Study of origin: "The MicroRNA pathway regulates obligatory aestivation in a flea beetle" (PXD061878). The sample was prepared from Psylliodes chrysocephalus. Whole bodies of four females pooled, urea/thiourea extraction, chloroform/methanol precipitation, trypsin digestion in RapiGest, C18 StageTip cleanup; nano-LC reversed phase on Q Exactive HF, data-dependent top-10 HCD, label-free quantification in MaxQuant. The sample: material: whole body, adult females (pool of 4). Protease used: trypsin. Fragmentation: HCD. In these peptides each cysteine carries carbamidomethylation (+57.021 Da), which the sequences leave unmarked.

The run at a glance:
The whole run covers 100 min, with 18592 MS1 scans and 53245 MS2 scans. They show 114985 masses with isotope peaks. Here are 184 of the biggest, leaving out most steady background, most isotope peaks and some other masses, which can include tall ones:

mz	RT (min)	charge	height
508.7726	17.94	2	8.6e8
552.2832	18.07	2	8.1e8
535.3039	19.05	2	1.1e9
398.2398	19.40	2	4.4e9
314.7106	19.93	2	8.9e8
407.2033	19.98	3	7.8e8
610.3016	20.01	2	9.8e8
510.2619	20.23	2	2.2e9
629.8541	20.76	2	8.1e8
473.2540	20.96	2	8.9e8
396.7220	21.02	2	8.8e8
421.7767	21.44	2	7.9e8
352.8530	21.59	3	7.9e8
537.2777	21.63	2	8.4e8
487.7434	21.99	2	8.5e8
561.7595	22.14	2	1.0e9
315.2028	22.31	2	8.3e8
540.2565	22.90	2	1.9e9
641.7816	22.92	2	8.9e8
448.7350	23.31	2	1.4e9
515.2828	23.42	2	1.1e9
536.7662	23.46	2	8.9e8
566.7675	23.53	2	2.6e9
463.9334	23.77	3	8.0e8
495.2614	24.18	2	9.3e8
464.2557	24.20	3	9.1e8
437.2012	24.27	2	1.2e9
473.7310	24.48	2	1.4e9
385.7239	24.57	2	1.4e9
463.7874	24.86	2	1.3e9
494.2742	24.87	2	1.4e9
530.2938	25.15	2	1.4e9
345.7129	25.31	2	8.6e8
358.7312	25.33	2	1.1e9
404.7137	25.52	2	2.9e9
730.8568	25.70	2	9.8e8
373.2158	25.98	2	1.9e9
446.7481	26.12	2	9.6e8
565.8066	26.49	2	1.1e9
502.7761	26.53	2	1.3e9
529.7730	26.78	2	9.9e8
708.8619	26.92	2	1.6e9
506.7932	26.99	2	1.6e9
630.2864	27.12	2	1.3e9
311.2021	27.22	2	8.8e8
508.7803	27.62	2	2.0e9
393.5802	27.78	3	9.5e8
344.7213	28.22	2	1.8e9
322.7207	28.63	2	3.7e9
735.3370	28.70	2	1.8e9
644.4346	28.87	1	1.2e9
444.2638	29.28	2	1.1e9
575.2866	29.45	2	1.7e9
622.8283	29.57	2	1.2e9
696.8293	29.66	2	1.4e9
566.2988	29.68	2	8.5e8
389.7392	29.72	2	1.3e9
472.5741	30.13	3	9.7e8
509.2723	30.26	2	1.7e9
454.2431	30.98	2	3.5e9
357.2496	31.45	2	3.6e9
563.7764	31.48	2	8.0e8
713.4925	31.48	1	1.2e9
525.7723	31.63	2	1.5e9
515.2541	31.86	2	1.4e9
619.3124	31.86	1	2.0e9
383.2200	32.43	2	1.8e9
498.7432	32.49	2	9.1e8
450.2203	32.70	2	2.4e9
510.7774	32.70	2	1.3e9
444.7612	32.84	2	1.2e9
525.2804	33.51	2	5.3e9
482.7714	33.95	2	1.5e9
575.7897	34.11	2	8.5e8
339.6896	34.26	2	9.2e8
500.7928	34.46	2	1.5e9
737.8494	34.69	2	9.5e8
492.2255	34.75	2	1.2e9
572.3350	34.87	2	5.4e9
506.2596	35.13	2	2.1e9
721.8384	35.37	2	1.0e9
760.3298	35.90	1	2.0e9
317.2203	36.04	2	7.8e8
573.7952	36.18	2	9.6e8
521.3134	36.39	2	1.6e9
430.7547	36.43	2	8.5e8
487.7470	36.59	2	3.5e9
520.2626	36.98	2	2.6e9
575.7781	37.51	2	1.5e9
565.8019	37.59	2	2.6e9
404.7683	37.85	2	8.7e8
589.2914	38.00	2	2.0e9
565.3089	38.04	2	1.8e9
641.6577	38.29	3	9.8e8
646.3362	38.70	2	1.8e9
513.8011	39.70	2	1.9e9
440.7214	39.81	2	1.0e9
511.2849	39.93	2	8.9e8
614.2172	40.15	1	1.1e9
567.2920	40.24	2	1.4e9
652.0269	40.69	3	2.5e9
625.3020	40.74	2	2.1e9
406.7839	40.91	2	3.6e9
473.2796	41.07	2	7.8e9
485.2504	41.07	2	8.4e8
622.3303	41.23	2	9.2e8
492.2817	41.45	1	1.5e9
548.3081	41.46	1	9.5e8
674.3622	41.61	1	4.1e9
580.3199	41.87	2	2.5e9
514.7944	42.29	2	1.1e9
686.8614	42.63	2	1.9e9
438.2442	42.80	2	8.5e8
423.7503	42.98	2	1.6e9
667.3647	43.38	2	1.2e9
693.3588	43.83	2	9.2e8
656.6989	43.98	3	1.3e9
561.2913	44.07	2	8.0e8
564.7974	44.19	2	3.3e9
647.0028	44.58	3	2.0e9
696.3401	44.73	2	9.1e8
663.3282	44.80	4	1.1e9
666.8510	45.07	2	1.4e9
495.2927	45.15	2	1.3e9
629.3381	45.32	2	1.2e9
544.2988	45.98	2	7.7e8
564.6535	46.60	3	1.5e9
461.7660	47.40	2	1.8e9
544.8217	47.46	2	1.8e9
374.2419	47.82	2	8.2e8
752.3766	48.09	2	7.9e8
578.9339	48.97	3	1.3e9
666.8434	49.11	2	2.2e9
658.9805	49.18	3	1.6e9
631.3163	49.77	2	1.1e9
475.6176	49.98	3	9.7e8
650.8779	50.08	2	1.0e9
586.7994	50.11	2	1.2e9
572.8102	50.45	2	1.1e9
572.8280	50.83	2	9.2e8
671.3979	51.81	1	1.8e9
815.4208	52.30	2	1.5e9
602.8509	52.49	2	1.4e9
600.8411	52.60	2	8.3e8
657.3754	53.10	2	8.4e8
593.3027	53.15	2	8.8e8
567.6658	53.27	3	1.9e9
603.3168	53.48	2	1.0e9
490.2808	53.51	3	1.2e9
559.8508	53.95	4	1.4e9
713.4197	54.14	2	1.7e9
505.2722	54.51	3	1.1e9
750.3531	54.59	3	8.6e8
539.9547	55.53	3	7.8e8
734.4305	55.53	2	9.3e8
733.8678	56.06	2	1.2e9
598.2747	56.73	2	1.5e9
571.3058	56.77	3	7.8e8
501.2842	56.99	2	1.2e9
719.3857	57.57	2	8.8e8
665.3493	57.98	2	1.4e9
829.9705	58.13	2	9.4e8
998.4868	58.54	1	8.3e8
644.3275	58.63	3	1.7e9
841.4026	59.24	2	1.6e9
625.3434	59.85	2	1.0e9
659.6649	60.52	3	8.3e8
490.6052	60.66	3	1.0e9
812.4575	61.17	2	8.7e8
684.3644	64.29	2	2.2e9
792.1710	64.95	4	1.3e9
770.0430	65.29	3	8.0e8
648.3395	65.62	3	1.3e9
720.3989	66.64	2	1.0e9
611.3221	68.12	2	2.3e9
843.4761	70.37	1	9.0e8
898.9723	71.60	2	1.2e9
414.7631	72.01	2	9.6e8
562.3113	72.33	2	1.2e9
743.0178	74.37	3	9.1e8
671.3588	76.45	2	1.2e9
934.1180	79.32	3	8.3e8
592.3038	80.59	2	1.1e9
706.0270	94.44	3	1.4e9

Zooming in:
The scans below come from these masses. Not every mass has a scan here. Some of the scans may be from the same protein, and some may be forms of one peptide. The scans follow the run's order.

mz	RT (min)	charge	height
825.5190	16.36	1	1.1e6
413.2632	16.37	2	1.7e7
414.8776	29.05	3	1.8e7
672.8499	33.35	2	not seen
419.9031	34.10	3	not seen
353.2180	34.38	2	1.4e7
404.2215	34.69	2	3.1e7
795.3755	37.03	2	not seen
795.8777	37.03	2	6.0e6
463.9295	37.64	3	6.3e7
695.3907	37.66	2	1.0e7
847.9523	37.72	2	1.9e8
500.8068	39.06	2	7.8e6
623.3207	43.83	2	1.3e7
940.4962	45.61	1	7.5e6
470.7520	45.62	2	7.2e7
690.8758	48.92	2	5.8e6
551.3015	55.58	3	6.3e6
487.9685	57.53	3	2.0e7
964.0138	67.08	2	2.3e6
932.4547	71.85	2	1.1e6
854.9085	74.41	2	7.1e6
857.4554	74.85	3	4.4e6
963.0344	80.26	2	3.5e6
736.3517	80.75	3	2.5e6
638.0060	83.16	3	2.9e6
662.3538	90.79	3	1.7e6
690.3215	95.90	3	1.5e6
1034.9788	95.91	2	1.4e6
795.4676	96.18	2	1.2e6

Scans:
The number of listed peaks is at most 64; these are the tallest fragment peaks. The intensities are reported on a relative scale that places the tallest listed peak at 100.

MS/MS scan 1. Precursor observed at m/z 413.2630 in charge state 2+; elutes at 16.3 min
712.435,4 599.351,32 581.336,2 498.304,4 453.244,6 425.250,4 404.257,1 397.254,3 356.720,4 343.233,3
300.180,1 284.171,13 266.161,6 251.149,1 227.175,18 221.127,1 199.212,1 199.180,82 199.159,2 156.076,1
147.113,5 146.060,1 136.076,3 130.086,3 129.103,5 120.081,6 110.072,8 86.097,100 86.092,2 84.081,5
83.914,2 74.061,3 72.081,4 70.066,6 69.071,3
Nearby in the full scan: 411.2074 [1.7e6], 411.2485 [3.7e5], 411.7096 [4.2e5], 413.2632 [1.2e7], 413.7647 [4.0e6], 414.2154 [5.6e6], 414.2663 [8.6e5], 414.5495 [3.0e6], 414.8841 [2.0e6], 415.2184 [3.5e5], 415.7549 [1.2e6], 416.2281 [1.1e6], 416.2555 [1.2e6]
Proposed peptide: IITTLHK (confidence 0.99)
From: ATP synthase subunit a (atp6, A0A3G1GS46)
Peaks accounted for: 74.061 -> imm(T), 84.081 -> imm(K-NH3), 86.097 -> imm(L/I), 110.072 -> imm(H), 129.103 -> y1-H2O, 130.086 -> y1-NH3, 147.113 -> y1, 199.180 -> a2, 227.175 -> b2, 251.149 -> int. LH, 266.161 -> y2-H2O, 284.171 -> y2, 300.180 -> y5 2+, 356.720 -> y6 2+, 397.254 -> y3, 404.257 -> prec-H2O 2+, 453.244 -> int. TTLH, 498.304 -> y4, 581.336 -> y5-H2O, 599.351 -> y5, 712.435 -> y6

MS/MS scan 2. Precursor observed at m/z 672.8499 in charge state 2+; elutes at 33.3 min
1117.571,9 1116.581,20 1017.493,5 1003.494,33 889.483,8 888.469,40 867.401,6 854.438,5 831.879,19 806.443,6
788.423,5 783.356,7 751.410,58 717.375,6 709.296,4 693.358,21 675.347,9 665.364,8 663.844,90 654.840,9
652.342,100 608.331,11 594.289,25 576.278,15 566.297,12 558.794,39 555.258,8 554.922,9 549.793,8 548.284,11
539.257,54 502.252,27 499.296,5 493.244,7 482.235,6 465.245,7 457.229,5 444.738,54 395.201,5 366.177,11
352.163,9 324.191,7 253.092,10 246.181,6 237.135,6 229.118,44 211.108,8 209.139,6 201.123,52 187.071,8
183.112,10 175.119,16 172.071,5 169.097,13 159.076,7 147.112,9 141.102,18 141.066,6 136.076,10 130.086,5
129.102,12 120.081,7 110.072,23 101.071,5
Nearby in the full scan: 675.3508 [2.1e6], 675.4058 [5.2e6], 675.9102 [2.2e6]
Proposed peptide: EVLDHVLGSGYR (confidence 0.99)
From: NADP-dependent oxidoreductase domain-containing protein (PSYICH_LOCUS9235, A0A9P0GFQ7)
Peaks accounted for: 110.072 -> imm(H), 136.076 -> imm(Y), 175.119 -> y1, 201.123 -> a2, 209.139 -> int. HV-CO, 211.108 -> b2-H2O, 229.118 -> b2, 237.135 -> int. HV, 253.092 -> int. DH, 324.191 -> b3-H2O, 352.163 -> int. DHV, 366.177 -> int. LDH, 395.201 -> y3, 444.738 -> y8 2+, 457.229 -> b4, 465.245 -> int. VLDH, 482.235 -> y4, 493.244 -> y9-H2O 2+, 502.252 -> y9 2+, 539.257 -> y5, 549.793 -> y10-H2O 2+, 558.794 -> y10 2+, 566.297 -> a5, 576.278 -> b5-H2O, 594.289 -> b5, 608.331 -> y11 2+, 652.342 -> y6, 663.844 -> prec-H2O 2+, 665.364 -> a6, 675.347 -> b6-H2O, 693.358 -> b6, 751.410 -> y7, 788.423 -> b7-H2O, 806.443 -> b7, 888.469 -> y8, 1003.494 -> y9, 1116.581 -> y10

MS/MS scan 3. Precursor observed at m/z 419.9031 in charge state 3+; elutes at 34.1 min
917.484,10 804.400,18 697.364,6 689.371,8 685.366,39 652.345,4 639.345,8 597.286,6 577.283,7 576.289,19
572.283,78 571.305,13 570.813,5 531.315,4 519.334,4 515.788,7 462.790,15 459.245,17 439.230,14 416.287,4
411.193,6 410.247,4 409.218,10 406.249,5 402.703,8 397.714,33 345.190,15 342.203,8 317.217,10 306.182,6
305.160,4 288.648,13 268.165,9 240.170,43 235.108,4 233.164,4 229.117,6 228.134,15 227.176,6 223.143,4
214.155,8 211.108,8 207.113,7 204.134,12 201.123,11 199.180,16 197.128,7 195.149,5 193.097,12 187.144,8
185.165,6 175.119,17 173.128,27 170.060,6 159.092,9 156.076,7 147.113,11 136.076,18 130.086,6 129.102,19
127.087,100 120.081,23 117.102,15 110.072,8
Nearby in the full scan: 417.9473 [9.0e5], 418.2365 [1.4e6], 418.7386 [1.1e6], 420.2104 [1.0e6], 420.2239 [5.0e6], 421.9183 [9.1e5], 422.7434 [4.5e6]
Proposed peptide: VQILDIHTYR (confidence 0.99)
From: Vesicle-fusing ATPase (PSYICH_LOCUS3864, A0A9P0G5F4)
Peaks accounted for: 110.072 -> imm(H), 136.076 -> imm(Y), 175.119 -> y1, 211.108 -> b2-NH3, 228.134 -> b2, 288.648 -> y4 2+, 342.203 -> int. ILD, 345.190 -> y5 2+, 402.703 -> y6 2+, 439.230 -> y3, 459.245 -> y7 2+, 515.788 -> y8 2+, 570.813 -> y9-H2O 2+, 571.305 -> y9-NH3 2+, 576.289 -> y4, 689.371 -> y5, 804.400 -> y6, 917.484 -> y7

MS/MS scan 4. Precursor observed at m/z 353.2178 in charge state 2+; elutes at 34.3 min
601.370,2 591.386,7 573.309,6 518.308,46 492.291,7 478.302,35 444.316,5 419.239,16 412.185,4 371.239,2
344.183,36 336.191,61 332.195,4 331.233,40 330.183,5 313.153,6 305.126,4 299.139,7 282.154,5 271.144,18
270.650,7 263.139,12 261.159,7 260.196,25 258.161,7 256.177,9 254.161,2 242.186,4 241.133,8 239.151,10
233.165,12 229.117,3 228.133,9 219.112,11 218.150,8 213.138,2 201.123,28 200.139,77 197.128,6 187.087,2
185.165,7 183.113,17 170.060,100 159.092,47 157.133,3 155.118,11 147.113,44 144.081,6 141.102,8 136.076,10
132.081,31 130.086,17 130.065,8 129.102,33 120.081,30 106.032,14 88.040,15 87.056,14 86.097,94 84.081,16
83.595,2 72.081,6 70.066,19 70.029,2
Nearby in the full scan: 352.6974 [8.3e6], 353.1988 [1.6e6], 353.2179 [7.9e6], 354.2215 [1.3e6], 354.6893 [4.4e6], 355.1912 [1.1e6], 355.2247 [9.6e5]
Proposed peptide: unassigned

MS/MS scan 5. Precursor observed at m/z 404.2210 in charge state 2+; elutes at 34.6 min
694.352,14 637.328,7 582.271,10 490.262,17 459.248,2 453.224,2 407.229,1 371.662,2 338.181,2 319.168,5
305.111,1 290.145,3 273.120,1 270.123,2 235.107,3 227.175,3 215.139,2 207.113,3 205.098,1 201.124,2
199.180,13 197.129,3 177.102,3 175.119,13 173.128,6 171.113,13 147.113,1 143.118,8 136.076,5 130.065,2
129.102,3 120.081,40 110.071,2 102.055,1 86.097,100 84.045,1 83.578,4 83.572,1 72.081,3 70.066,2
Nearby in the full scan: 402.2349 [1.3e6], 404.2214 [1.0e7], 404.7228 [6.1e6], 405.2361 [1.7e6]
Proposed peptide: LGFSLDR (confidence 0.85)
From: NADP-dependent oxidoreductase domain-containing protein (PSYICH_LOCUS9235, A0A9P0GFQ7)
Peaks accounted for: 86.097 -> imm(L/I), 120.081 -> imm(F), 143.118 -> a2, 171.113 -> b2, 173.128 -> int. SL-CO, 175.119 -> y1, 177.102 -> int. GF-CO, 201.124 -> int. SL, 205.098 -> int. GF, 207.113 -> int. FS-CO, 235.107 -> int. FS, 273.120 -> y2-NH3, 290.145 -> y2, 319.168 -> y5 2+, 490.262 -> y4, 637.328 -> y5, 694.352 -> y6

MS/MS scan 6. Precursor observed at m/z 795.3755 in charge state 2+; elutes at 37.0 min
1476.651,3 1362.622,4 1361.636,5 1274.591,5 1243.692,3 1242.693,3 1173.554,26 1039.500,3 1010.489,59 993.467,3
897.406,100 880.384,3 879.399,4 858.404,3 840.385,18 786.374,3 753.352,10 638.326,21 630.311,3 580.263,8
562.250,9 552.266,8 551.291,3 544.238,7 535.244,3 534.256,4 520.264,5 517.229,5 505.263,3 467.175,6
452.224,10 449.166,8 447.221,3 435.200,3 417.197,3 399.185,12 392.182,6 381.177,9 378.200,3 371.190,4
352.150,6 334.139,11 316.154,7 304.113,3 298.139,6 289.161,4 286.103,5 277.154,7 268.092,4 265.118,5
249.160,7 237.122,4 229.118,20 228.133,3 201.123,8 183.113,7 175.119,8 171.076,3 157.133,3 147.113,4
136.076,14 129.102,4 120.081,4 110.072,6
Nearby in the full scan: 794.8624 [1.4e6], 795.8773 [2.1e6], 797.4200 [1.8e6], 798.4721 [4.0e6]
Proposed peptide: LDSTYLGSDSVYNR (confidence 0.99)
From: NADP-dependent oxidoreductase domain-containing protein (PSYICH_LOCUS9235, A0A9P0GFQ7)
Peaks accounted for: 136.076 -> imm(Y), 175.119 -> y1, 201.123 -> a2, 229.118 -> b2, 237.122 -> int. TY-CO, 249.160 -> int. YL-CO, 265.118 -> int. TY, 277.154 -> int. YL, 286.103 -> int. DST-H2O, 289.161 -> y2, 298.139 -> b3-H2O, 304.113 -> int. DST, 316.154 -> b3, 334.139 -> int. STY-H2O, 352.150 -> int. STY, 378.200 -> int. TYL, 399.185 -> b4-H2O, 417.197 -> b4, 435.200 -> y3-NH3, 452.224 -> y3, 467.175 -> int. DSTY, 551.291 -> y4, 552.266 -> a5, 562.250 -> b5-H2O, 580.263 -> b5, 638.326 -> y5, 753.352 -> y6, 786.374 -> prec-H2O 2+, 840.385 -> y7, 879.399 -> y8-H2O, 880.384 -> y8-NH3, 897.406 -> y8, 993.467 -> y9-NH3, 1010.489 -> y9, 1173.554 -> y10, 1274.591 -> y11, 1361.636 -> y12, 1476.651 -> y13

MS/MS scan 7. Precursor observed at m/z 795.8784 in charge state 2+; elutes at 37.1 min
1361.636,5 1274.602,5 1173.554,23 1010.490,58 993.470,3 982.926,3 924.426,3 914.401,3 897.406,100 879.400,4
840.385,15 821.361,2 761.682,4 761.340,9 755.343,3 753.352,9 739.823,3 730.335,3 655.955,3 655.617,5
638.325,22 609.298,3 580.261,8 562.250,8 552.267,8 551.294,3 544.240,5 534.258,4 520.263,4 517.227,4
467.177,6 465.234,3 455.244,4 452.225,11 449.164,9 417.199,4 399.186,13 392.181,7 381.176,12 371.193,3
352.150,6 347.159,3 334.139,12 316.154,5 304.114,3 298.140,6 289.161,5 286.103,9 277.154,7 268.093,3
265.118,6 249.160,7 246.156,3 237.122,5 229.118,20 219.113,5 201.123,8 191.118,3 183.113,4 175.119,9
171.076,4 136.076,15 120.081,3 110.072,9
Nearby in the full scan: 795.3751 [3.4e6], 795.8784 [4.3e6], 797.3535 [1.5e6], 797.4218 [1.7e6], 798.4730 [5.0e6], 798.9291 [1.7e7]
Proposed peptide: LDSTYLGSDSVYNR as its M+1 isotope (confidence 0.99)
From: NADP-dependent oxidoreductase domain-containing protein (PSYICH_LOCUS9235, A0A9P0GFQ7)
Peaks accounted for: 136.076 -> imm(Y), 175.119 -> y1, 201.123 -> a2, 229.118 -> b2, 237.122 -> int. TY-CO, 249.160 -> int. YL-CO, 265.118 -> int. TY, 277.154 -> int. YL, 286.103 -> int. DST-H2O, 289.161 -> y2, 298.140 -> b3-H2O, 304.114 -> int. DST, 334.139 -> int. STY-H2O, 352.150 -> int. STY, 399.186 -> b4-H2O, 417.199 -> b4, 452.225 -> y3, 465.234 -> int. STYL, 467.177 -> int. DSTY, 551.294 -> y4, 552.267 -> a5, 562.250 -> b5-H2O, 580.261 -> b5, 638.325 -> y5, 753.352 -> y6, 840.385 -> y7, 879.400 -> y8-H2O, 897.406 -> y8, 993.470 -> y9-NH3, 1010.490 -> y9, 1173.554 -> y10, 1274.602 -> y11, 1361.636 -> y12

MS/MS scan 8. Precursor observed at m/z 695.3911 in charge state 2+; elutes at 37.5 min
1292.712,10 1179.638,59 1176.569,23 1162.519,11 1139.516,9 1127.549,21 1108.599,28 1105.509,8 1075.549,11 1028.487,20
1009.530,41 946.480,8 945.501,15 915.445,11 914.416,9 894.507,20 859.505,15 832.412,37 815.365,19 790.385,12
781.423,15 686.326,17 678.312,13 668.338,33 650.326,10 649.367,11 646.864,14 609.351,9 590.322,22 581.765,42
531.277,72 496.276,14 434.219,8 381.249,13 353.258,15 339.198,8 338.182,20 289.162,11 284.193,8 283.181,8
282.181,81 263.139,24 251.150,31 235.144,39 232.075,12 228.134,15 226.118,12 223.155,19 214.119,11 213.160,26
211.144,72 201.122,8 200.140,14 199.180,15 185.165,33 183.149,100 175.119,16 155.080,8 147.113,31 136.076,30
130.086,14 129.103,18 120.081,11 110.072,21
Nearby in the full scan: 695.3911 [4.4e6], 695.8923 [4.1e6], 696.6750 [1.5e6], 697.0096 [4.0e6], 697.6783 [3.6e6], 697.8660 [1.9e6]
Proposed peptide: PLAVDLLHPSAEK (confidence 0.99)
From: 40S ribosomal protein S27 (PSYICH_LOCUS10234, A0A9P0GHP7)
Peaks accounted for: 110.072 -> imm(H), 129.103 -> y1-H2O, 130.086 -> y1-NH3, 147.113 -> y1, 183.149 -> a2, 211.144 -> b2, 223.155 -> int. LH-CO, 251.150 -> int. LH, 282.181 -> b3, 381.249 -> b4, 496.276 -> b5, 531.277 -> y5, 590.322 -> y11 2+, 646.864 -> y12 2+, 650.326 -> y6-H2O, 668.338 -> y6, 781.423 -> y7, 859.505 -> b8, 894.507 -> y8, 1009.530 -> y9, 1108.599 -> y10, 1179.638 -> y11, 1292.712 -> y12

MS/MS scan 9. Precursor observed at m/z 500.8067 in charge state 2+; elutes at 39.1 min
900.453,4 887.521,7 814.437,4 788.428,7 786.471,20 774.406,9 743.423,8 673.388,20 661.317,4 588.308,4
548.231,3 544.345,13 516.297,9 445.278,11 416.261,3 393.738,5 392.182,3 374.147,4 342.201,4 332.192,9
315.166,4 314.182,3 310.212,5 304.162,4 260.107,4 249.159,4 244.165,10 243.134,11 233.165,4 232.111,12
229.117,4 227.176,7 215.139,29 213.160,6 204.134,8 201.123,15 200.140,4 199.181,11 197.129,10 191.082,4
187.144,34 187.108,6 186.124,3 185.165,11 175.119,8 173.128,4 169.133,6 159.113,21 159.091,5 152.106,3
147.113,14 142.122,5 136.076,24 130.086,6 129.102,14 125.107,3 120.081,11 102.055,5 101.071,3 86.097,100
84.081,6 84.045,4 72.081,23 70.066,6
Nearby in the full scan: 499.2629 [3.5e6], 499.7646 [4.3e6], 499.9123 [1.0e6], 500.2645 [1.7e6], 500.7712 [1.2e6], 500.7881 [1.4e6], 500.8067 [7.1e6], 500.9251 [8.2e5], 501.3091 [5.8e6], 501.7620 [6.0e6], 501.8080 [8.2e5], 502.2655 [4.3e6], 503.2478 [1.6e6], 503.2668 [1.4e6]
Proposed peptide: LTIEVLQGK (confidence 0.99)
From: Protein kinase C (PSYICH_LOCUS7950, A0A9P0GDU6)
Peaks accounted for: 72.081 -> imm(V), 84.045 -> imm(E-H2O), 84.081 -> imm(K-NH3), 86.097 -> imm(L/I), 101.071 -> imm(Q), 102.055 -> imm(E), 129.102 -> y1-H2O, 130.086 -> y1-NH3, 147.113 -> y1, 185.165 -> int. VL-CO, 186.124 -> y2-H2O, 187.108 -> y2-NH3, 187.144 -> a2, 197.129 -> b2-H2O, 201.123 -> int. EV-CO, 204.134 -> y2, 213.160 -> int. VL, 215.139 -> b2, 229.117 -> int. EV, 243.134 -> int. IE, 310.212 -> b3-H2O, 314.182 -> y3-H2O, 315.166 -> y3-NH3, 332.192 -> y3, 342.201 -> int. IEV, 393.738 -> y7 2+, 445.278 -> y4, 544.345 -> y5, 673.388 -> y6, 786.471 -> y7, 887.521 -> y8

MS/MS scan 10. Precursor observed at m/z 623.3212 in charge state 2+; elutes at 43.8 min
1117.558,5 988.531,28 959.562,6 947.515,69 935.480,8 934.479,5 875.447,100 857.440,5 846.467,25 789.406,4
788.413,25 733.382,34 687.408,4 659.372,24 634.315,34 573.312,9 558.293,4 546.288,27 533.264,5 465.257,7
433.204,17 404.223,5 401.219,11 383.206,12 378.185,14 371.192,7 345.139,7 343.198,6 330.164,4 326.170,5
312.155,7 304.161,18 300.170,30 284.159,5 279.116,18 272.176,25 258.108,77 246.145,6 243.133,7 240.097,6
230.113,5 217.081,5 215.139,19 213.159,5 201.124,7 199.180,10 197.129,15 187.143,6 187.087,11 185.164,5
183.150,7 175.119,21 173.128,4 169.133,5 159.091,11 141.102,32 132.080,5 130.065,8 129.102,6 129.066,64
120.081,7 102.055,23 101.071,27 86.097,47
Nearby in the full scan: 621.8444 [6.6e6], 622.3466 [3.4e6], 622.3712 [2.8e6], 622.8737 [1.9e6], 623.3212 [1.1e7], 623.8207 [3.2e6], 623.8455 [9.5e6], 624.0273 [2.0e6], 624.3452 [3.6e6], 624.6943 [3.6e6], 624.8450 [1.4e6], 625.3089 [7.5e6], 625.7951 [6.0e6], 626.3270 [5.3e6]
Proposed peptide: TVEQLEEIER (confidence 0.80)
From: DUF4806 domain-containing protein (PSYICH_LOCUS4030, A0A9P0CMV5), if the peptide is right
Peaks accounted for: 86.097 -> imm(L/I), 101.071 -> imm(Q), 102.055 -> imm(E), 173.128 -> a2, 175.119 -> y1, 201.124 -> b2, 304.161 -> y2, 312.155 -> b3-H2O, 330.164 -> b3, 546.288 -> y4, 788.413 -> y6
Probably mixed in: LWTLVTEQTR [z=2] - 300.170 -> b2, 401.219 -> b3, 404.223 -> y3, 533.264 -> y4, 634.315 -> y5, 733.382 -> y6, 846.467 -> y7, 947.515 -> y8

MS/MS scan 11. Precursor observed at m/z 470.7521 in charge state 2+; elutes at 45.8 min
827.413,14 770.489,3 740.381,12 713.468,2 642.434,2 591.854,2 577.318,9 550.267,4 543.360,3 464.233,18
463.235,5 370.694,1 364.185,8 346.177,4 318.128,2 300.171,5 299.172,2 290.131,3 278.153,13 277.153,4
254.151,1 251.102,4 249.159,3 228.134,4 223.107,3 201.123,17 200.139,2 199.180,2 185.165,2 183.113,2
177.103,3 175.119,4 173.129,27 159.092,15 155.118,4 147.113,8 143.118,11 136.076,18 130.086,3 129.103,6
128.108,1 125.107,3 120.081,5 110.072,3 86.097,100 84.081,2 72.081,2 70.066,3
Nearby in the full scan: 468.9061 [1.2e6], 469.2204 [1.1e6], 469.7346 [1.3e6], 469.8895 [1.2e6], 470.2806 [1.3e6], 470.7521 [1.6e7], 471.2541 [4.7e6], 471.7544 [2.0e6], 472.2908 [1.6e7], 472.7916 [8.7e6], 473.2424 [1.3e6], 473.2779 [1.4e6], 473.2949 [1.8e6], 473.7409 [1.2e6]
Proposed peptide: LSYLWMK (confidence 0.99)
From: ATP synthase subunit a (atp6, A0A3G1GS46)
Peaks accounted for: 84.081 -> imm(K-NH3), 86.097 -> imm(L/I), 129.103 -> y1-H2O, 130.086 -> y1-NH3, 136.076 -> imm(Y), 147.113 -> y1, 159.092 -> imm(W), 173.129 -> a2, 183.113 -> b2-H2O, 201.123 -> b2, 223.107 -> int. SY-CO, 249.159 -> int. YL-CO, 251.102 -> int. SY, 277.153 -> int. YL, 278.153 -> y2, 290.131 -> int. WM-CO, 300.171 -> int. LW, 318.128 -> int. WM, 346.177 -> b3-H2O, 364.185 -> b3, 370.694 -> y5 2+, 463.235 -> int. YLW, 464.233 -> y3, 550.267 -> int. SYLW, 577.318 -> y4, 740.381 -> y5, 827.413 -> y6

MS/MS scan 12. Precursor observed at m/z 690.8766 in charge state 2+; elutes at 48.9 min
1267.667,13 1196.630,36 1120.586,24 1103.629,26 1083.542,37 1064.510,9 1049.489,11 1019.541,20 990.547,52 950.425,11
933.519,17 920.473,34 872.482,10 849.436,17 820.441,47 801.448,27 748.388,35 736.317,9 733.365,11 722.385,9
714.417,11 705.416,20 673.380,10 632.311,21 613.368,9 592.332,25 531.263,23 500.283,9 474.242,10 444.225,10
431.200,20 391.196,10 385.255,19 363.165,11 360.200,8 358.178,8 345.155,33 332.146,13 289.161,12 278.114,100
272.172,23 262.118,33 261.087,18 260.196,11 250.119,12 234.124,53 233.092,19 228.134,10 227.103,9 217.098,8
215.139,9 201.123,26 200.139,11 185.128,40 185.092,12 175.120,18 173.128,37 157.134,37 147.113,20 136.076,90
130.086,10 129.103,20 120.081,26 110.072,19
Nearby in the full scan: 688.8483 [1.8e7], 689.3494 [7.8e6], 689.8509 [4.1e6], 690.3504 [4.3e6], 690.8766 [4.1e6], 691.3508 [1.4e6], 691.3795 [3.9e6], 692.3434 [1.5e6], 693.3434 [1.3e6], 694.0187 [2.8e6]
Proposed peptide: YNLGIDIGTTSVK (confidence 0.90)
From: Sedoheptulokinase (PSYICH_LOCUS11606, A0A9P0GIG4)
Peaks accounted for: 129.103 -> y1-H2O, 130.086 -> y1-NH3, 136.076 -> imm(Y), 147.113 -> y1, 250.119 -> a2, 261.087 -> b2-NH3, 278.114 -> b2, 391.196 -> b3, 592.332 -> y6, 705.416 -> y7, 820.441 -> y8, 933.519 -> y9, 990.547 -> y10, 1103.629 -> y11
Probably mixed in: NFTVATPEEFVK [z=2] - 262.118 -> b2, 363.165 -> b3, 748.388 -> y6, 849.436 -> y7, 920.473 -> y8, 1019.541 -> y9, 1120.586 -> y10

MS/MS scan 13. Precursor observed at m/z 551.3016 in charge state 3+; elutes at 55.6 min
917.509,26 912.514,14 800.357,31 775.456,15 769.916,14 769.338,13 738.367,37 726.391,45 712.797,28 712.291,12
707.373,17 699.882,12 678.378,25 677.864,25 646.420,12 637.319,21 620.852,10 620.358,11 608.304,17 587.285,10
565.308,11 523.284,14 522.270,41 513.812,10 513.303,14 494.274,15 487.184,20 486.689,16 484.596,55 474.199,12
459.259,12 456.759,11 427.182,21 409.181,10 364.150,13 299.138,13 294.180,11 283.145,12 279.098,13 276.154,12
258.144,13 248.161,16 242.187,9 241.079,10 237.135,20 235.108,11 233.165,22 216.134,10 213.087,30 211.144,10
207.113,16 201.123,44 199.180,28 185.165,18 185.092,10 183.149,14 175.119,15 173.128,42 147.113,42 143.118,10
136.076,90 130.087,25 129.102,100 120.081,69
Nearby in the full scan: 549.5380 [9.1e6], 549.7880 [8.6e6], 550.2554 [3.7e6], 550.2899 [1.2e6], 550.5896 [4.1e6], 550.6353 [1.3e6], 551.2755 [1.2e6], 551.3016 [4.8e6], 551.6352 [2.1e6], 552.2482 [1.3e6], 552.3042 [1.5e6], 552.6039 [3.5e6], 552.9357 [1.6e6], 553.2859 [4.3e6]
Proposed peptide: ISPDVDLHELATLTK (confidence 0.99)
From: Vesicle-fusing ATPase (PSYICH_LOCUS3864, A0A9P0G5F4)
Peaks accounted for: 129.102 -> y1-H2O, 130.087 -> y1-NH3, 147.113 -> y1, 173.128 -> a2, 201.123 -> b2, 248.161 -> y2, 427.182 -> int. PDVD, 456.759 -> y8 2+, 484.596 -> y13 3+, 513.303 -> y9 2+, 637.319 -> b12-H2O 2+, 646.420 -> y6, 677.864 -> y12 2+, 726.391 -> y13 2+, 775.456 -> y7, 912.514 -> y8

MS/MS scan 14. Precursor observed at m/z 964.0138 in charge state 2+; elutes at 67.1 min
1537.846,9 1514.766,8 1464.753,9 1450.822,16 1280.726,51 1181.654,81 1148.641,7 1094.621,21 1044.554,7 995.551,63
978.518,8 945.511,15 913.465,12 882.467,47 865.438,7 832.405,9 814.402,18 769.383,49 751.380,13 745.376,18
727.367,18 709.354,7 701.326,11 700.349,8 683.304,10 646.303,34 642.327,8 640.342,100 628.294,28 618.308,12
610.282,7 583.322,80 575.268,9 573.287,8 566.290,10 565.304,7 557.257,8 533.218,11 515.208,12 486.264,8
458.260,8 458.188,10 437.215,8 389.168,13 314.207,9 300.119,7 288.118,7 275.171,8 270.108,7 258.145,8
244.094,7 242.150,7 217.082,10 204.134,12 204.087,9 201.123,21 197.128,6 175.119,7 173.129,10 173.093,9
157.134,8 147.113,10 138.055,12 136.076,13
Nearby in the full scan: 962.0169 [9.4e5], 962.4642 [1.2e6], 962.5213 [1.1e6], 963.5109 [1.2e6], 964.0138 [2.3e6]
Proposed peptide: ATDTSGLVSVLIEGPPNAGK as its M+1 isotope (confidence 0.99)
From: Vesicle-fusing ATPase (PSYICH_LOCUS3864, A0A9P0G5F4)
Peaks accounted for: 147.113 -> y1, 173.093 -> b2, 204.134 -> y2, 217.082 -> int. TD, 258.145 -> y3-NH3, 270.108 -> b3-H2O, 275.171 -> y3, 288.118 -> b3, 389.168 -> b4, 437.215 -> int. PPNAG, 458.188 -> b5-H2O, 486.264 -> y5, 515.208 -> b6-H2O, 533.218 -> b6, 566.290 -> y6-NH3, 583.322 -> y6, 618.308 -> a7, 628.294 -> b7-H2O, 640.342 -> y7, 646.303 -> b7, 727.367 -> b8-H2O, 745.376 -> b8, 751.380 -> y8-H2O, 769.383 -> y8, 814.402 -> b9-H2O, 832.405 -> b9, 865.438 -> y9-NH3, 882.467 -> y9, 913.465 -> b10-H2O, 978.518 -> y10-NH3, 995.551 -> y10, 1044.554 -> b11, 1094.621 -> y11, 1181.654 -> y12, 1280.726 -> y13, 1450.822 -> y15, 1537.846 -> y16

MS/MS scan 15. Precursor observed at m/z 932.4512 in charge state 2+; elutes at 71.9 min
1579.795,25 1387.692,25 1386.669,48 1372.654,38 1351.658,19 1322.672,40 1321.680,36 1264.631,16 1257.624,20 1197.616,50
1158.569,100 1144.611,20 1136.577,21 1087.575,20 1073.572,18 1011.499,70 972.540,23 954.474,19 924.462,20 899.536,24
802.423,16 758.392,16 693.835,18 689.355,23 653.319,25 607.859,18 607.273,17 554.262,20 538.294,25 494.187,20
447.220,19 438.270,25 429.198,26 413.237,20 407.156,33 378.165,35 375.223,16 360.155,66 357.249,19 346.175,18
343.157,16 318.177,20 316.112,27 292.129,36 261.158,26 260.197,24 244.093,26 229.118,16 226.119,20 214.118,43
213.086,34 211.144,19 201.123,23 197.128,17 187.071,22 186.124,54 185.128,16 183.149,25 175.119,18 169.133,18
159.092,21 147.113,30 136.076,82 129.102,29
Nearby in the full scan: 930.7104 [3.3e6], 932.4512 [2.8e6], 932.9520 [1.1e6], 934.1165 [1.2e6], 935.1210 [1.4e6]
Proposed peptide: ISYQDVFGSTIDYDLK (confidence 0.99)
From: Ubiquitin-protein ligase E3A (PSYICH_LOCUS14270, A0A9P0GKC3)
Peaks accounted for: 129.102 -> y1-H2O, 136.076 -> imm(Y), 147.113 -> y1, 201.123 -> b2, 260.197 -> y2, 292.129 -> int. FGS, 346.175 -> b3-H2O, 375.223 -> y3, 407.156 -> int. YQD, 494.187 -> int. SYQD, 538.294 -> y4, 607.273 -> b5, 653.319 -> y5, 954.474 -> y8, 1011.499 -> y9, 1158.569 -> y10, 1257.624 -> y11, 1372.654 -> y12

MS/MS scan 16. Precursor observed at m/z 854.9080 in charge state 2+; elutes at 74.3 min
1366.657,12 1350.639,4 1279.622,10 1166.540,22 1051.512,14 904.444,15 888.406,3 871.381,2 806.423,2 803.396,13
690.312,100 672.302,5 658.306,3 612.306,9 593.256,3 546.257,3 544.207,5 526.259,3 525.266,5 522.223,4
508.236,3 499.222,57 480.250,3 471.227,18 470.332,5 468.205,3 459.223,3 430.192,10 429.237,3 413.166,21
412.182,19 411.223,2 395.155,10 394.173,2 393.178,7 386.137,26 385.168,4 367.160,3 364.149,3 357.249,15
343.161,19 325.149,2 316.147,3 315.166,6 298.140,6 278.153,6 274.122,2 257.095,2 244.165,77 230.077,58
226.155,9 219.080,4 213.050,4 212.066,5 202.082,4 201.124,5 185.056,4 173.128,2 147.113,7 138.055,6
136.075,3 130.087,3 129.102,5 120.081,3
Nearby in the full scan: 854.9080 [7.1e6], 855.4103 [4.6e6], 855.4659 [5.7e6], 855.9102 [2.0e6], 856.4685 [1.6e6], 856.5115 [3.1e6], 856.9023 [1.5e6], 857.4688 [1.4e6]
Proposed peptide: DNLSLDFTIPAEDMK (confidence 0.99)
From: NADP-dependent oxidoreductase domain-containing protein (PSYICH_LOCUS9235, A0A9P0GFQ7)
Peaks accounted for: 120.081 -> imm(F), 129.102 -> y1-H2O, 130.087 -> y1-NH3, 147.113 -> y1, 173.128 -> int. LS-CO, 201.124 -> int. LS, 202.082 -> a2, 212.066 -> b2-H2O, 213.050 -> b2-NH3, 230.077 -> b2, 278.153 -> y2, 298.140 -> int. PAE, 315.166 -> a3, 316.147 -> int. SLD, 325.149 -> b3-H2O, 343.161 -> b3, 364.149 -> int. DFT, 393.178 -> y3, 411.223 -> int. IPAE, 412.182 -> b4-H2O, 413.166 -> b4-NH3, 429.237 -> int. LSLD, 430.192 -> b4, 522.223 -> y4, 525.266 -> b5-H2O, 526.259 -> y9 2+, 544.207 -> int. PAEDM, 593.256 -> y5, 658.306 -> b6, 672.302 -> y6-H2O, 690.312 -> y6, 803.396 -> y7, 888.406 -> b8-H2O, 904.444 -> y8, 1051.512 -> y9, 1166.540 -> y10, 1279.622 -> y11, 1366.657 -> y12

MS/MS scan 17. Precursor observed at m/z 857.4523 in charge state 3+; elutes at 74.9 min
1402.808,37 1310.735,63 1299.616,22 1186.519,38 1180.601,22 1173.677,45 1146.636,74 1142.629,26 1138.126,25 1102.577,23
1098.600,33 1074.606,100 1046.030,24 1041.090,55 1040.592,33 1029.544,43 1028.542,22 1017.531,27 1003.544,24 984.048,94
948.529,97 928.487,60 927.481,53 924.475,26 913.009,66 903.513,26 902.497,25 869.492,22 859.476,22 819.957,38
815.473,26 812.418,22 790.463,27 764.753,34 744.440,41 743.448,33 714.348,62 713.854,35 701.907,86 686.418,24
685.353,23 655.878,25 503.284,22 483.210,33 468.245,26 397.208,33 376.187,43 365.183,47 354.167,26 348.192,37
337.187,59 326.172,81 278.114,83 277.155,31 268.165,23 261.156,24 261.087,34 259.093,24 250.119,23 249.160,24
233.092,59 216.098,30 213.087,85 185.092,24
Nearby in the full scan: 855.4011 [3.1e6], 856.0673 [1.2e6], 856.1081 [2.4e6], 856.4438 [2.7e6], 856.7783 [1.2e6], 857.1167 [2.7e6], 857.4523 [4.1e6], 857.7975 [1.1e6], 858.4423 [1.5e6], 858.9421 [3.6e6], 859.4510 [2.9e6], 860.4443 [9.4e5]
Proposed peptide: YNPDLAASVTNIHVGNLGLGQLFR as its M+1 isotope (confidence 0.90)
From: Sedoheptulokinase (PSYICH_LOCUS11606, A0A9P0GIG4)
Peaks accounted for: 250.119 -> a2, 261.087 -> b2-NH3, 278.114 -> b2, 326.172 -> int. PDL, 397.208 -> int. PDLA, 468.245 -> int. PDLAA, 655.878 -> y12 2+, 764.753 -> y22 3+, 790.463 -> y7, 819.957 -> y15 2+, 869.492 -> y16 2+, 913.009 -> y17 2+, 948.529 -> y18 2+, 984.048 -> y19 2+, 1040.592 -> y20 2+, 1041.090 -> y20 2+ isotope, 1074.606 -> y10, 1138.126 -> y22-NH3 2+, 1146.636 -> y22 2+, 1173.677 -> y11, 1310.735 -> y12

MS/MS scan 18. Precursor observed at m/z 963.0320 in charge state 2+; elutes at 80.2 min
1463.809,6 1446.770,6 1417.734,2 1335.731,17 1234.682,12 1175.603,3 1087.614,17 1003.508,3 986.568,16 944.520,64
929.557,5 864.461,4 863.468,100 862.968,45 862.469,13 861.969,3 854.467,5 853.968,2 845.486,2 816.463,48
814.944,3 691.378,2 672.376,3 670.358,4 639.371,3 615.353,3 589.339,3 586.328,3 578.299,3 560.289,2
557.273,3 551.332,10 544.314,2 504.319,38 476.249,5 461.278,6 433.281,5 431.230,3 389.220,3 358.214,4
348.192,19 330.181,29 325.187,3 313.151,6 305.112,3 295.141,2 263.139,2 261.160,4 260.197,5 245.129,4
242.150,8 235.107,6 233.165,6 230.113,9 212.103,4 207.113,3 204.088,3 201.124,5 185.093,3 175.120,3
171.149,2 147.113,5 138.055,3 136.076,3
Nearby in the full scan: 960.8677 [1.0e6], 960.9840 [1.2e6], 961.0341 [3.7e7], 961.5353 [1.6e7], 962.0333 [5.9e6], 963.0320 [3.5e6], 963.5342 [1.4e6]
Proposed peptide: ISFLQTFTGLPSQPFLK as its M+1 isotope (confidence 0.99)
From: Ubiquitin-protein ligase E3A (PSYICH_LOCUS14270, A0A9P0GKC3)
Peaks accounted for: 147.113 -> y1, 185.093 -> int. PS, 201.124 -> b2, 207.113 -> int. SF-CO, 212.103 -> int. QT-H2O, 230.113 -> int. QT, 233.165 -> int. FL-CO, 235.107 -> int. SF, 242.150 -> int. LQ, 245.129 -> int. PF, 260.197 -> y2, 261.160 -> int. FL, 295.141 -> int. PSQ-H2O, 313.151 -> int. PSQ, 330.181 -> b3-H2O, 348.192 -> b3, 358.214 -> int. PFL, 389.220 -> int. FLQ, 433.281 -> a4, 461.278 -> b4, 476.249 -> int. SFLQ, 504.319 -> y4, 544.314 -> y10 2+, 557.273 -> int. PSQPF, 589.339 -> b5, 615.353 -> y5-NH3, 670.358 -> int. PSQPFL, 672.376 -> b6-H2O, 816.463 -> y7, 853.968 -> y15-NH3 2+, 854.467 -> y15-NH3 2+ isotope, 862.469 -> y15 2+, 862.968 -> y15 2+ isotope, 929.557 -> y8, 986.568 -> y9, 1087.614 -> y10, 1234.682 -> y11, 1335.731 -> y12, 1446.770 -> y13-NH3

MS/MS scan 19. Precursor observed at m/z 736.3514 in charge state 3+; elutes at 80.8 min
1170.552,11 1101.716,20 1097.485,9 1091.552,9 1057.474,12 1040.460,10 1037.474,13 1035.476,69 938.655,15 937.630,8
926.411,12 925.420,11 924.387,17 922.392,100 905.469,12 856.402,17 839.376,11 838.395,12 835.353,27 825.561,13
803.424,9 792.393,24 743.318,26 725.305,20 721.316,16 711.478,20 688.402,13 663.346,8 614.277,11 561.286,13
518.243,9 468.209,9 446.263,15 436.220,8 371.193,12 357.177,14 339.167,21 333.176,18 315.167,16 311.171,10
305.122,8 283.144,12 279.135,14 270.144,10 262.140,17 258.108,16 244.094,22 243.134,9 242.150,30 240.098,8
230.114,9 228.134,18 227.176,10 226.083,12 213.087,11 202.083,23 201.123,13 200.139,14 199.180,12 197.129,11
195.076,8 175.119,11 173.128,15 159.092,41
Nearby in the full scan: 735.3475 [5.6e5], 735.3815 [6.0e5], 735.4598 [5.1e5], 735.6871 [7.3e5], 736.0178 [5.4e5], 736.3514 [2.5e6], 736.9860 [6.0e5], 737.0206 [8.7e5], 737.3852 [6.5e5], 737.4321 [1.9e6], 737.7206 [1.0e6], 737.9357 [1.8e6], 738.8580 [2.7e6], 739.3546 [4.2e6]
Proposed peptide: ENLEQEISNILSNCDLADK as its M+2 isotope (confidence 0.99)
From: RING finger protein nhl-1 (PSYICH_LOCUS5131, A0A9P0CT90)
Peaks accounted for: 173.128 -> int. IS-CO, 199.180 -> int. IL-CO, 200.139 -> int. NL-CO, 201.123 -> int. IS, 202.083 -> int. SN, 226.083 -> b2-H2O, 227.176 -> int. IL, 228.134 -> int. NL, 230.114 -> int. EQ-CO, 240.098 -> int. EQ-H2O, 243.134 -> int. LE, 244.094 -> b2, 258.108 -> int. EQ, 262.140 -> y2, 315.167 -> y3-H2O, 333.176 -> y3, 339.167 -> b3-H2O, 357.177 -> b3, 371.193 -> int. LEQ, 446.263 -> y4, 468.209 -> b4-H2O, 518.243 -> y9 2+, 561.286 -> y5, 614.277 -> b5, 721.316 -> y6, 725.305 -> b6-H2O, 743.318 -> b6, 835.353 -> y7, 838.395 -> b7-H2O, 839.376 -> b7-NH3, 856.402 -> b7, 922.392 -> y8, 925.420 -> b8-H2O, 926.411 -> b8-NH3, 1035.476 -> y9, 1040.460 -> b9-NH3, 1057.474 -> b9, 1170.552 -> b10

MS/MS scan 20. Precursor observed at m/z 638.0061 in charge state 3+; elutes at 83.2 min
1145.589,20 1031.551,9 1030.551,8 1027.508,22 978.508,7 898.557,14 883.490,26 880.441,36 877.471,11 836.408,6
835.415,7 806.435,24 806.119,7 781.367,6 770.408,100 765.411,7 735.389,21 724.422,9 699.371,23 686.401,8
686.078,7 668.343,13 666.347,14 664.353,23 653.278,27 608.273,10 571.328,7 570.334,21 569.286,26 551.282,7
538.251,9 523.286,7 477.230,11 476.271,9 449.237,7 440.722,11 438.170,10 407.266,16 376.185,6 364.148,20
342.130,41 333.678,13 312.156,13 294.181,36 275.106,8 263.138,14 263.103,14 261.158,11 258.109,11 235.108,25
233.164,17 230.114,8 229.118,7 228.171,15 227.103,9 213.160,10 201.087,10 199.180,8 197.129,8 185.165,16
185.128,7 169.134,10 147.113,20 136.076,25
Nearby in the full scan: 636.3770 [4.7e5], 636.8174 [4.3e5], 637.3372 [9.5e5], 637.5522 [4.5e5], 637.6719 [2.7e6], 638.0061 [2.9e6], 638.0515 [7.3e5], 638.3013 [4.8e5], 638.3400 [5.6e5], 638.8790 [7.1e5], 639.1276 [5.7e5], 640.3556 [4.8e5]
Proposed peptide: VKPEDPVDFLAEYLFK as its M+2 isotope (confidence 0.99)
From: Adenylate kinase (PSYICH_LOCUS7975, A0A9P0CPX0)
Peaks accounted for: 136.076 -> imm(Y), 147.113 -> y1, 169.134 -> int. PV-CO, 185.128 -> int. LA, 197.129 -> int. PV, 201.087 -> int. AE, 227.103 -> int. PE, 228.171 -> b2, 233.164 -> int. FL-CO, 235.108 -> int. DF-CO, 261.158 -> int. FL, 263.103 -> int. DF, 294.181 -> y2, 312.156 -> int. DPV, 333.678 -> b6 2+, 342.130 -> int. PED, 364.148 -> int. AEY, 376.185 -> int. DFL, 407.266 -> y3, 440.722 -> b8 2+, 538.251 -> int. PEDPV, 551.282 -> b5-H2O, 569.286 -> b5, 570.334 -> y4, 653.278 -> int. PEDPVD, 666.347 -> b6, 699.371 -> y5, 765.411 -> b7, 770.408 -> y6, 880.441 -> b8, 883.490 -> y7, 1027.508 -> b9, 1030.551 -> y8, 1031.551 -> y8 isotope, 1145.589 -> y9

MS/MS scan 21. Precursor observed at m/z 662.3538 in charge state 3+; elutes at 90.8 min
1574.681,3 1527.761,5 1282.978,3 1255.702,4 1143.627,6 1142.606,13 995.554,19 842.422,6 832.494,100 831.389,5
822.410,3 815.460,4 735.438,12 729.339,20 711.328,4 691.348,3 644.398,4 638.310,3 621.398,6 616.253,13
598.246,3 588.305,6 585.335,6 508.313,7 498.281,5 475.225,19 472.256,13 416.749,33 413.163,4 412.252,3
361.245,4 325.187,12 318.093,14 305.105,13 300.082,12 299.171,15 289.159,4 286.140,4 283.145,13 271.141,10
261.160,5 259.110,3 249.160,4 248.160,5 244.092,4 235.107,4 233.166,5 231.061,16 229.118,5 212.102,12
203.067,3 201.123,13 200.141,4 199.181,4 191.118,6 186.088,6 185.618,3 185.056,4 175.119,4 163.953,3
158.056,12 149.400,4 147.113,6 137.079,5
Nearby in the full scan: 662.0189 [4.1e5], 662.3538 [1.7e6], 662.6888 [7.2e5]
Proposed peptide: DDSIQGLIFYPNLFLTK as its M+1 isotope (confidence 0.99)
From: Vacuolar protein-sorting-associated protein 36 (PSYICH_LOCUS7419, A0A9P0CZJ2)
Peaks accounted for: 147.113 -> y1, 186.088 -> int. QG, 201.123 -> int. SI, 203.067 -> a2, 212.102 -> int. PN, 231.061 -> b2, 233.166 -> int. IF-CO, 248.160 -> y2, 261.160 -> int. IF, 299.171 -> int. IQG, 300.082 -> b3-H2O, 318.093 -> b3, 325.187 -> int. PNL, 361.245 -> y3, 412.252 -> int. IQGL, 413.163 -> b4-H2O, 416.749 -> y7 2+, 472.256 -> int. PNLF, 498.281 -> y8 2+, 508.313 -> y4, 585.335 -> y15 3+, 598.246 -> b6-H2O, 616.253 -> b6, 621.398 -> y5, 711.328 -> b7-H2O, 729.339 -> b7, 735.438 -> y6, 815.460 -> y7-NH3, 832.494 -> y7, 842.422 -> b8, 995.554 -> y8, 1255.702 -> y10

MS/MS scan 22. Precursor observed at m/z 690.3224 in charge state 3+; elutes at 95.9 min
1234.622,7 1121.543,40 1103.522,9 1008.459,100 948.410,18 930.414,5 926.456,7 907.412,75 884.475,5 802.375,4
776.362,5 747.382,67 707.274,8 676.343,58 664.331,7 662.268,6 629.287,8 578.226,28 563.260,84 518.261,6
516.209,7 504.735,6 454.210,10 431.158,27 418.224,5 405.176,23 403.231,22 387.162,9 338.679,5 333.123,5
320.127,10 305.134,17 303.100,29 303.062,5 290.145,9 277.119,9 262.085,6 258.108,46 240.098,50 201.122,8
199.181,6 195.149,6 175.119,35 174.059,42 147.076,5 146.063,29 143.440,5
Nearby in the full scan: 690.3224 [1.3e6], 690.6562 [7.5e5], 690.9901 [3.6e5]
Proposed peptide: [Acetyl]-MEQFEQLLTCAICLDR (confidence 0.99)
From: RING finger protein nhl-1 (PSYICH_LOCUS5131, A0A9P0CT90)
Peaks accounted for: 146.063 -> a1, 174.059 -> b1, 175.119 -> y1, 240.098 -> int. EQ-H2O, 258.108 -> int. EQ, 262.085 -> int. TC, 277.119 -> int. FE, 290.145 -> y2, 303.100 -> b2, 333.123 -> int. TCA, 338.679 -> y5 2+, 403.231 -> y3, 405.176 -> int. EQF, 431.158 -> b3, 454.210 -> y7 2+, 504.735 -> y8 2+, 518.261 -> int. FEQL, 563.260 -> y4, 578.226 -> b4, 676.343 -> y5, 707.274 -> b5, 747.382 -> y6, 907.412 -> y7, 930.414 -> b7-H2O, 948.410 -> b7, 1008.459 -> y8, 1103.522 -> y9-H2O, 1121.543 -> y9, 1234.622 -> y10

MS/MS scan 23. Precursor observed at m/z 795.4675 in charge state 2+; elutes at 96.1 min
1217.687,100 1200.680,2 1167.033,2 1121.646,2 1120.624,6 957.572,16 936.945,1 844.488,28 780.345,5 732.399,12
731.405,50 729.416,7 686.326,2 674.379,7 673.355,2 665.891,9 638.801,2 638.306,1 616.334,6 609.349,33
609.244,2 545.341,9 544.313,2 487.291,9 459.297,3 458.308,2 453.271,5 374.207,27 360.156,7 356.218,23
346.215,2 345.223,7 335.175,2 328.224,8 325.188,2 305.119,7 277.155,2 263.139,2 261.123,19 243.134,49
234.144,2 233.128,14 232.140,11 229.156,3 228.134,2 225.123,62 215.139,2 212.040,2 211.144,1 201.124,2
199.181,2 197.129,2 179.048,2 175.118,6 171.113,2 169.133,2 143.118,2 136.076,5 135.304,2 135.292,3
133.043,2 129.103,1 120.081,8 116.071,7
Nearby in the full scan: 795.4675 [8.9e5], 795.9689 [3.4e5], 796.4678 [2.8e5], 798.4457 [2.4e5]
Proposed peptide: none found

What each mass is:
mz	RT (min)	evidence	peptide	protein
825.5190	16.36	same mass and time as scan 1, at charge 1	IITTLHK	atp6
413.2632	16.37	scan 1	IITTLHK	atp6
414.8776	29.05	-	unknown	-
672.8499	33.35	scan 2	EVLDHVLGSGYR	NADP-dependent oxidoreductase domain-containing protein (A0A9P0GFQ7)
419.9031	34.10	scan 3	VQILDIHTYR	Vesicle-fusing ATPase (A0A9P0G5F4)
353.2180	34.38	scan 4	unknown	-
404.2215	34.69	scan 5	LGFSLDR	NADP-dependent oxidoreductase domain-containing protein (A0A9P0GFQ7)
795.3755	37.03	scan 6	LDSTYLGSDSVYNR	NADP-dependent oxidoreductase domain-containing protein (A0A9P0GFQ7)
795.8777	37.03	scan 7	LDSTYLGSDSVYNR as its M+1 isotope	NADP-dependent oxidoreductase domain-containing protein (A0A9P0GFQ7)
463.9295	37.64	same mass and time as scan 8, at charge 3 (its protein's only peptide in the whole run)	PLAVDLLHPSAEK	40S ribosomal protein S27 (A0A9P0GHP7) (rests on one peptide)
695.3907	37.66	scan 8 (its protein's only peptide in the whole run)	PLAVDLLHPSAEK	40S ribosomal protein S27 (A0A9P0GHP7) (rests on one peptide)
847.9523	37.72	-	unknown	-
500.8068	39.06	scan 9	LTIEVLQGK	Protein kinase C (A0A9P0GDU6)
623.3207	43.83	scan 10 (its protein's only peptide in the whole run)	TVEQLEEIER (uncertain)	DUF4806 domain-containing protein (A0A9P0CMV5), if the peptide is right (rests on one peptide)
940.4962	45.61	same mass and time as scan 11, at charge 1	LSYLWMK	atp6
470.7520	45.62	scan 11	LSYLWMK	atp6
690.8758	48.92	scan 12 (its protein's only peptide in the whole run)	YNLGIDIGTTSVK	Sedoheptulokinase (A0A9P0GIG4) (rests on one peptide)
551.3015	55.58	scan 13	ISPDVDLHELATLTK	Vesicle-fusing ATPase (A0A9P0G5F4)
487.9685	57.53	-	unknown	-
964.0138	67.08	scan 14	ATDTSGLVSVLIEGPPNAGK as its M+1 isotope	Vesicle-fusing ATPase (A0A9P0G5F4)
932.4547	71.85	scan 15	ISYQDVFGSTIDYDLK	Ubiquitin-protein ligase E3A (A0A9P0GKC3)
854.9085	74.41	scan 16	DNLSLDFTIPAEDMK	NADP-dependent oxidoreductase domain-containing protein (A0A9P0GFQ7)
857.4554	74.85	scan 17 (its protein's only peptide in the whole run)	YNPDLAASVTNIHVGNLGLGQLFR as its M+1 isotope	Sedoheptulokinase (A0A9P0GIG4) (rests on one peptide)
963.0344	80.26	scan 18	ISFLQTFTGLPSQPFLK as its M+1 isotope	Ubiquitin-protein ligase E3A (A0A9P0GKC3)
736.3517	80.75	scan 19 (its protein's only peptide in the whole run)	ENLEQEISNILSNCDLADK as its M+2 isotope	RING finger protein nhl-1 (A0A9P0CT90) (rests on one peptide)
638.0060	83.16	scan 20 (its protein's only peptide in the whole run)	VKPEDPVDFLAEYLFK as its M+2 isotope	Adenylate kinase (A0A9P0CPX0) (rests on one peptide)
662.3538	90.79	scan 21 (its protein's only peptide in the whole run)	DDSIQGLIFYPNLFLTK as its M+1 isotope	Vacuolar protein-sorting-associated protein 36 (A0A9P0CZJ2) (rests on one peptide)
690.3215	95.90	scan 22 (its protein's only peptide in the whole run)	[Acetyl]-MEQFEQLLTCAICLDR	RING finger protein nhl-1 (A0A9P0CT90) (rests on one peptide)
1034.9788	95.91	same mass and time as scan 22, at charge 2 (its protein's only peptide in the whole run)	[Acetyl]-MEQFEQLLTCAICLDR	RING finger protein nhl-1 (A0A9P0CT90) (rests on one peptide)
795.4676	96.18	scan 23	unknown	-

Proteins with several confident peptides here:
- Scans 1 and 11: 2 peptides of ATP synthase subunit a (atp6, A0A3G1GS46). These scans cover residues 42-55 of its 224 residues.
- Scans 2, 5, 6, 7 and 16: 4 peptides of NADP-dependent oxidoreductase domain-containing protein (PSYICH_LOCUS9235, A0A9P0GFQ7). These scans cover residues 59-70, 108-121, 287-301 and 311-317 of its 319 residues.
- Scans 3, 13 and 14: 3 peptides of Vesicle-fusing ATPase (PSYICH_LOCUS3864, A0A9P0G5F4). These scans cover residues 398-407, 414-428 and 524-543 of its 739 residues.
- Scans 12 and 17: 2 peptides of Sedoheptulokinase (PSYICH_LOCUS11606, A0A9P0GIG4). These scans cover residues 4-16 and 372-395 of its 468 residues.
- Scans 15 and 18: 2 peptides of Ubiquitin-protein ligase E3A (PSYICH_LOCUS14270, A0A9P0GKC3). These scans cover residues 511-527 and 686-701 of its 879 residues.
- Scans 19 and 22: 2 peptides of RING finger protein nhl-1 (PSYICH_LOCUS5131, A0A9P0CT90). These scans cover residues 1-16 and 209-227 of its 1233 residues.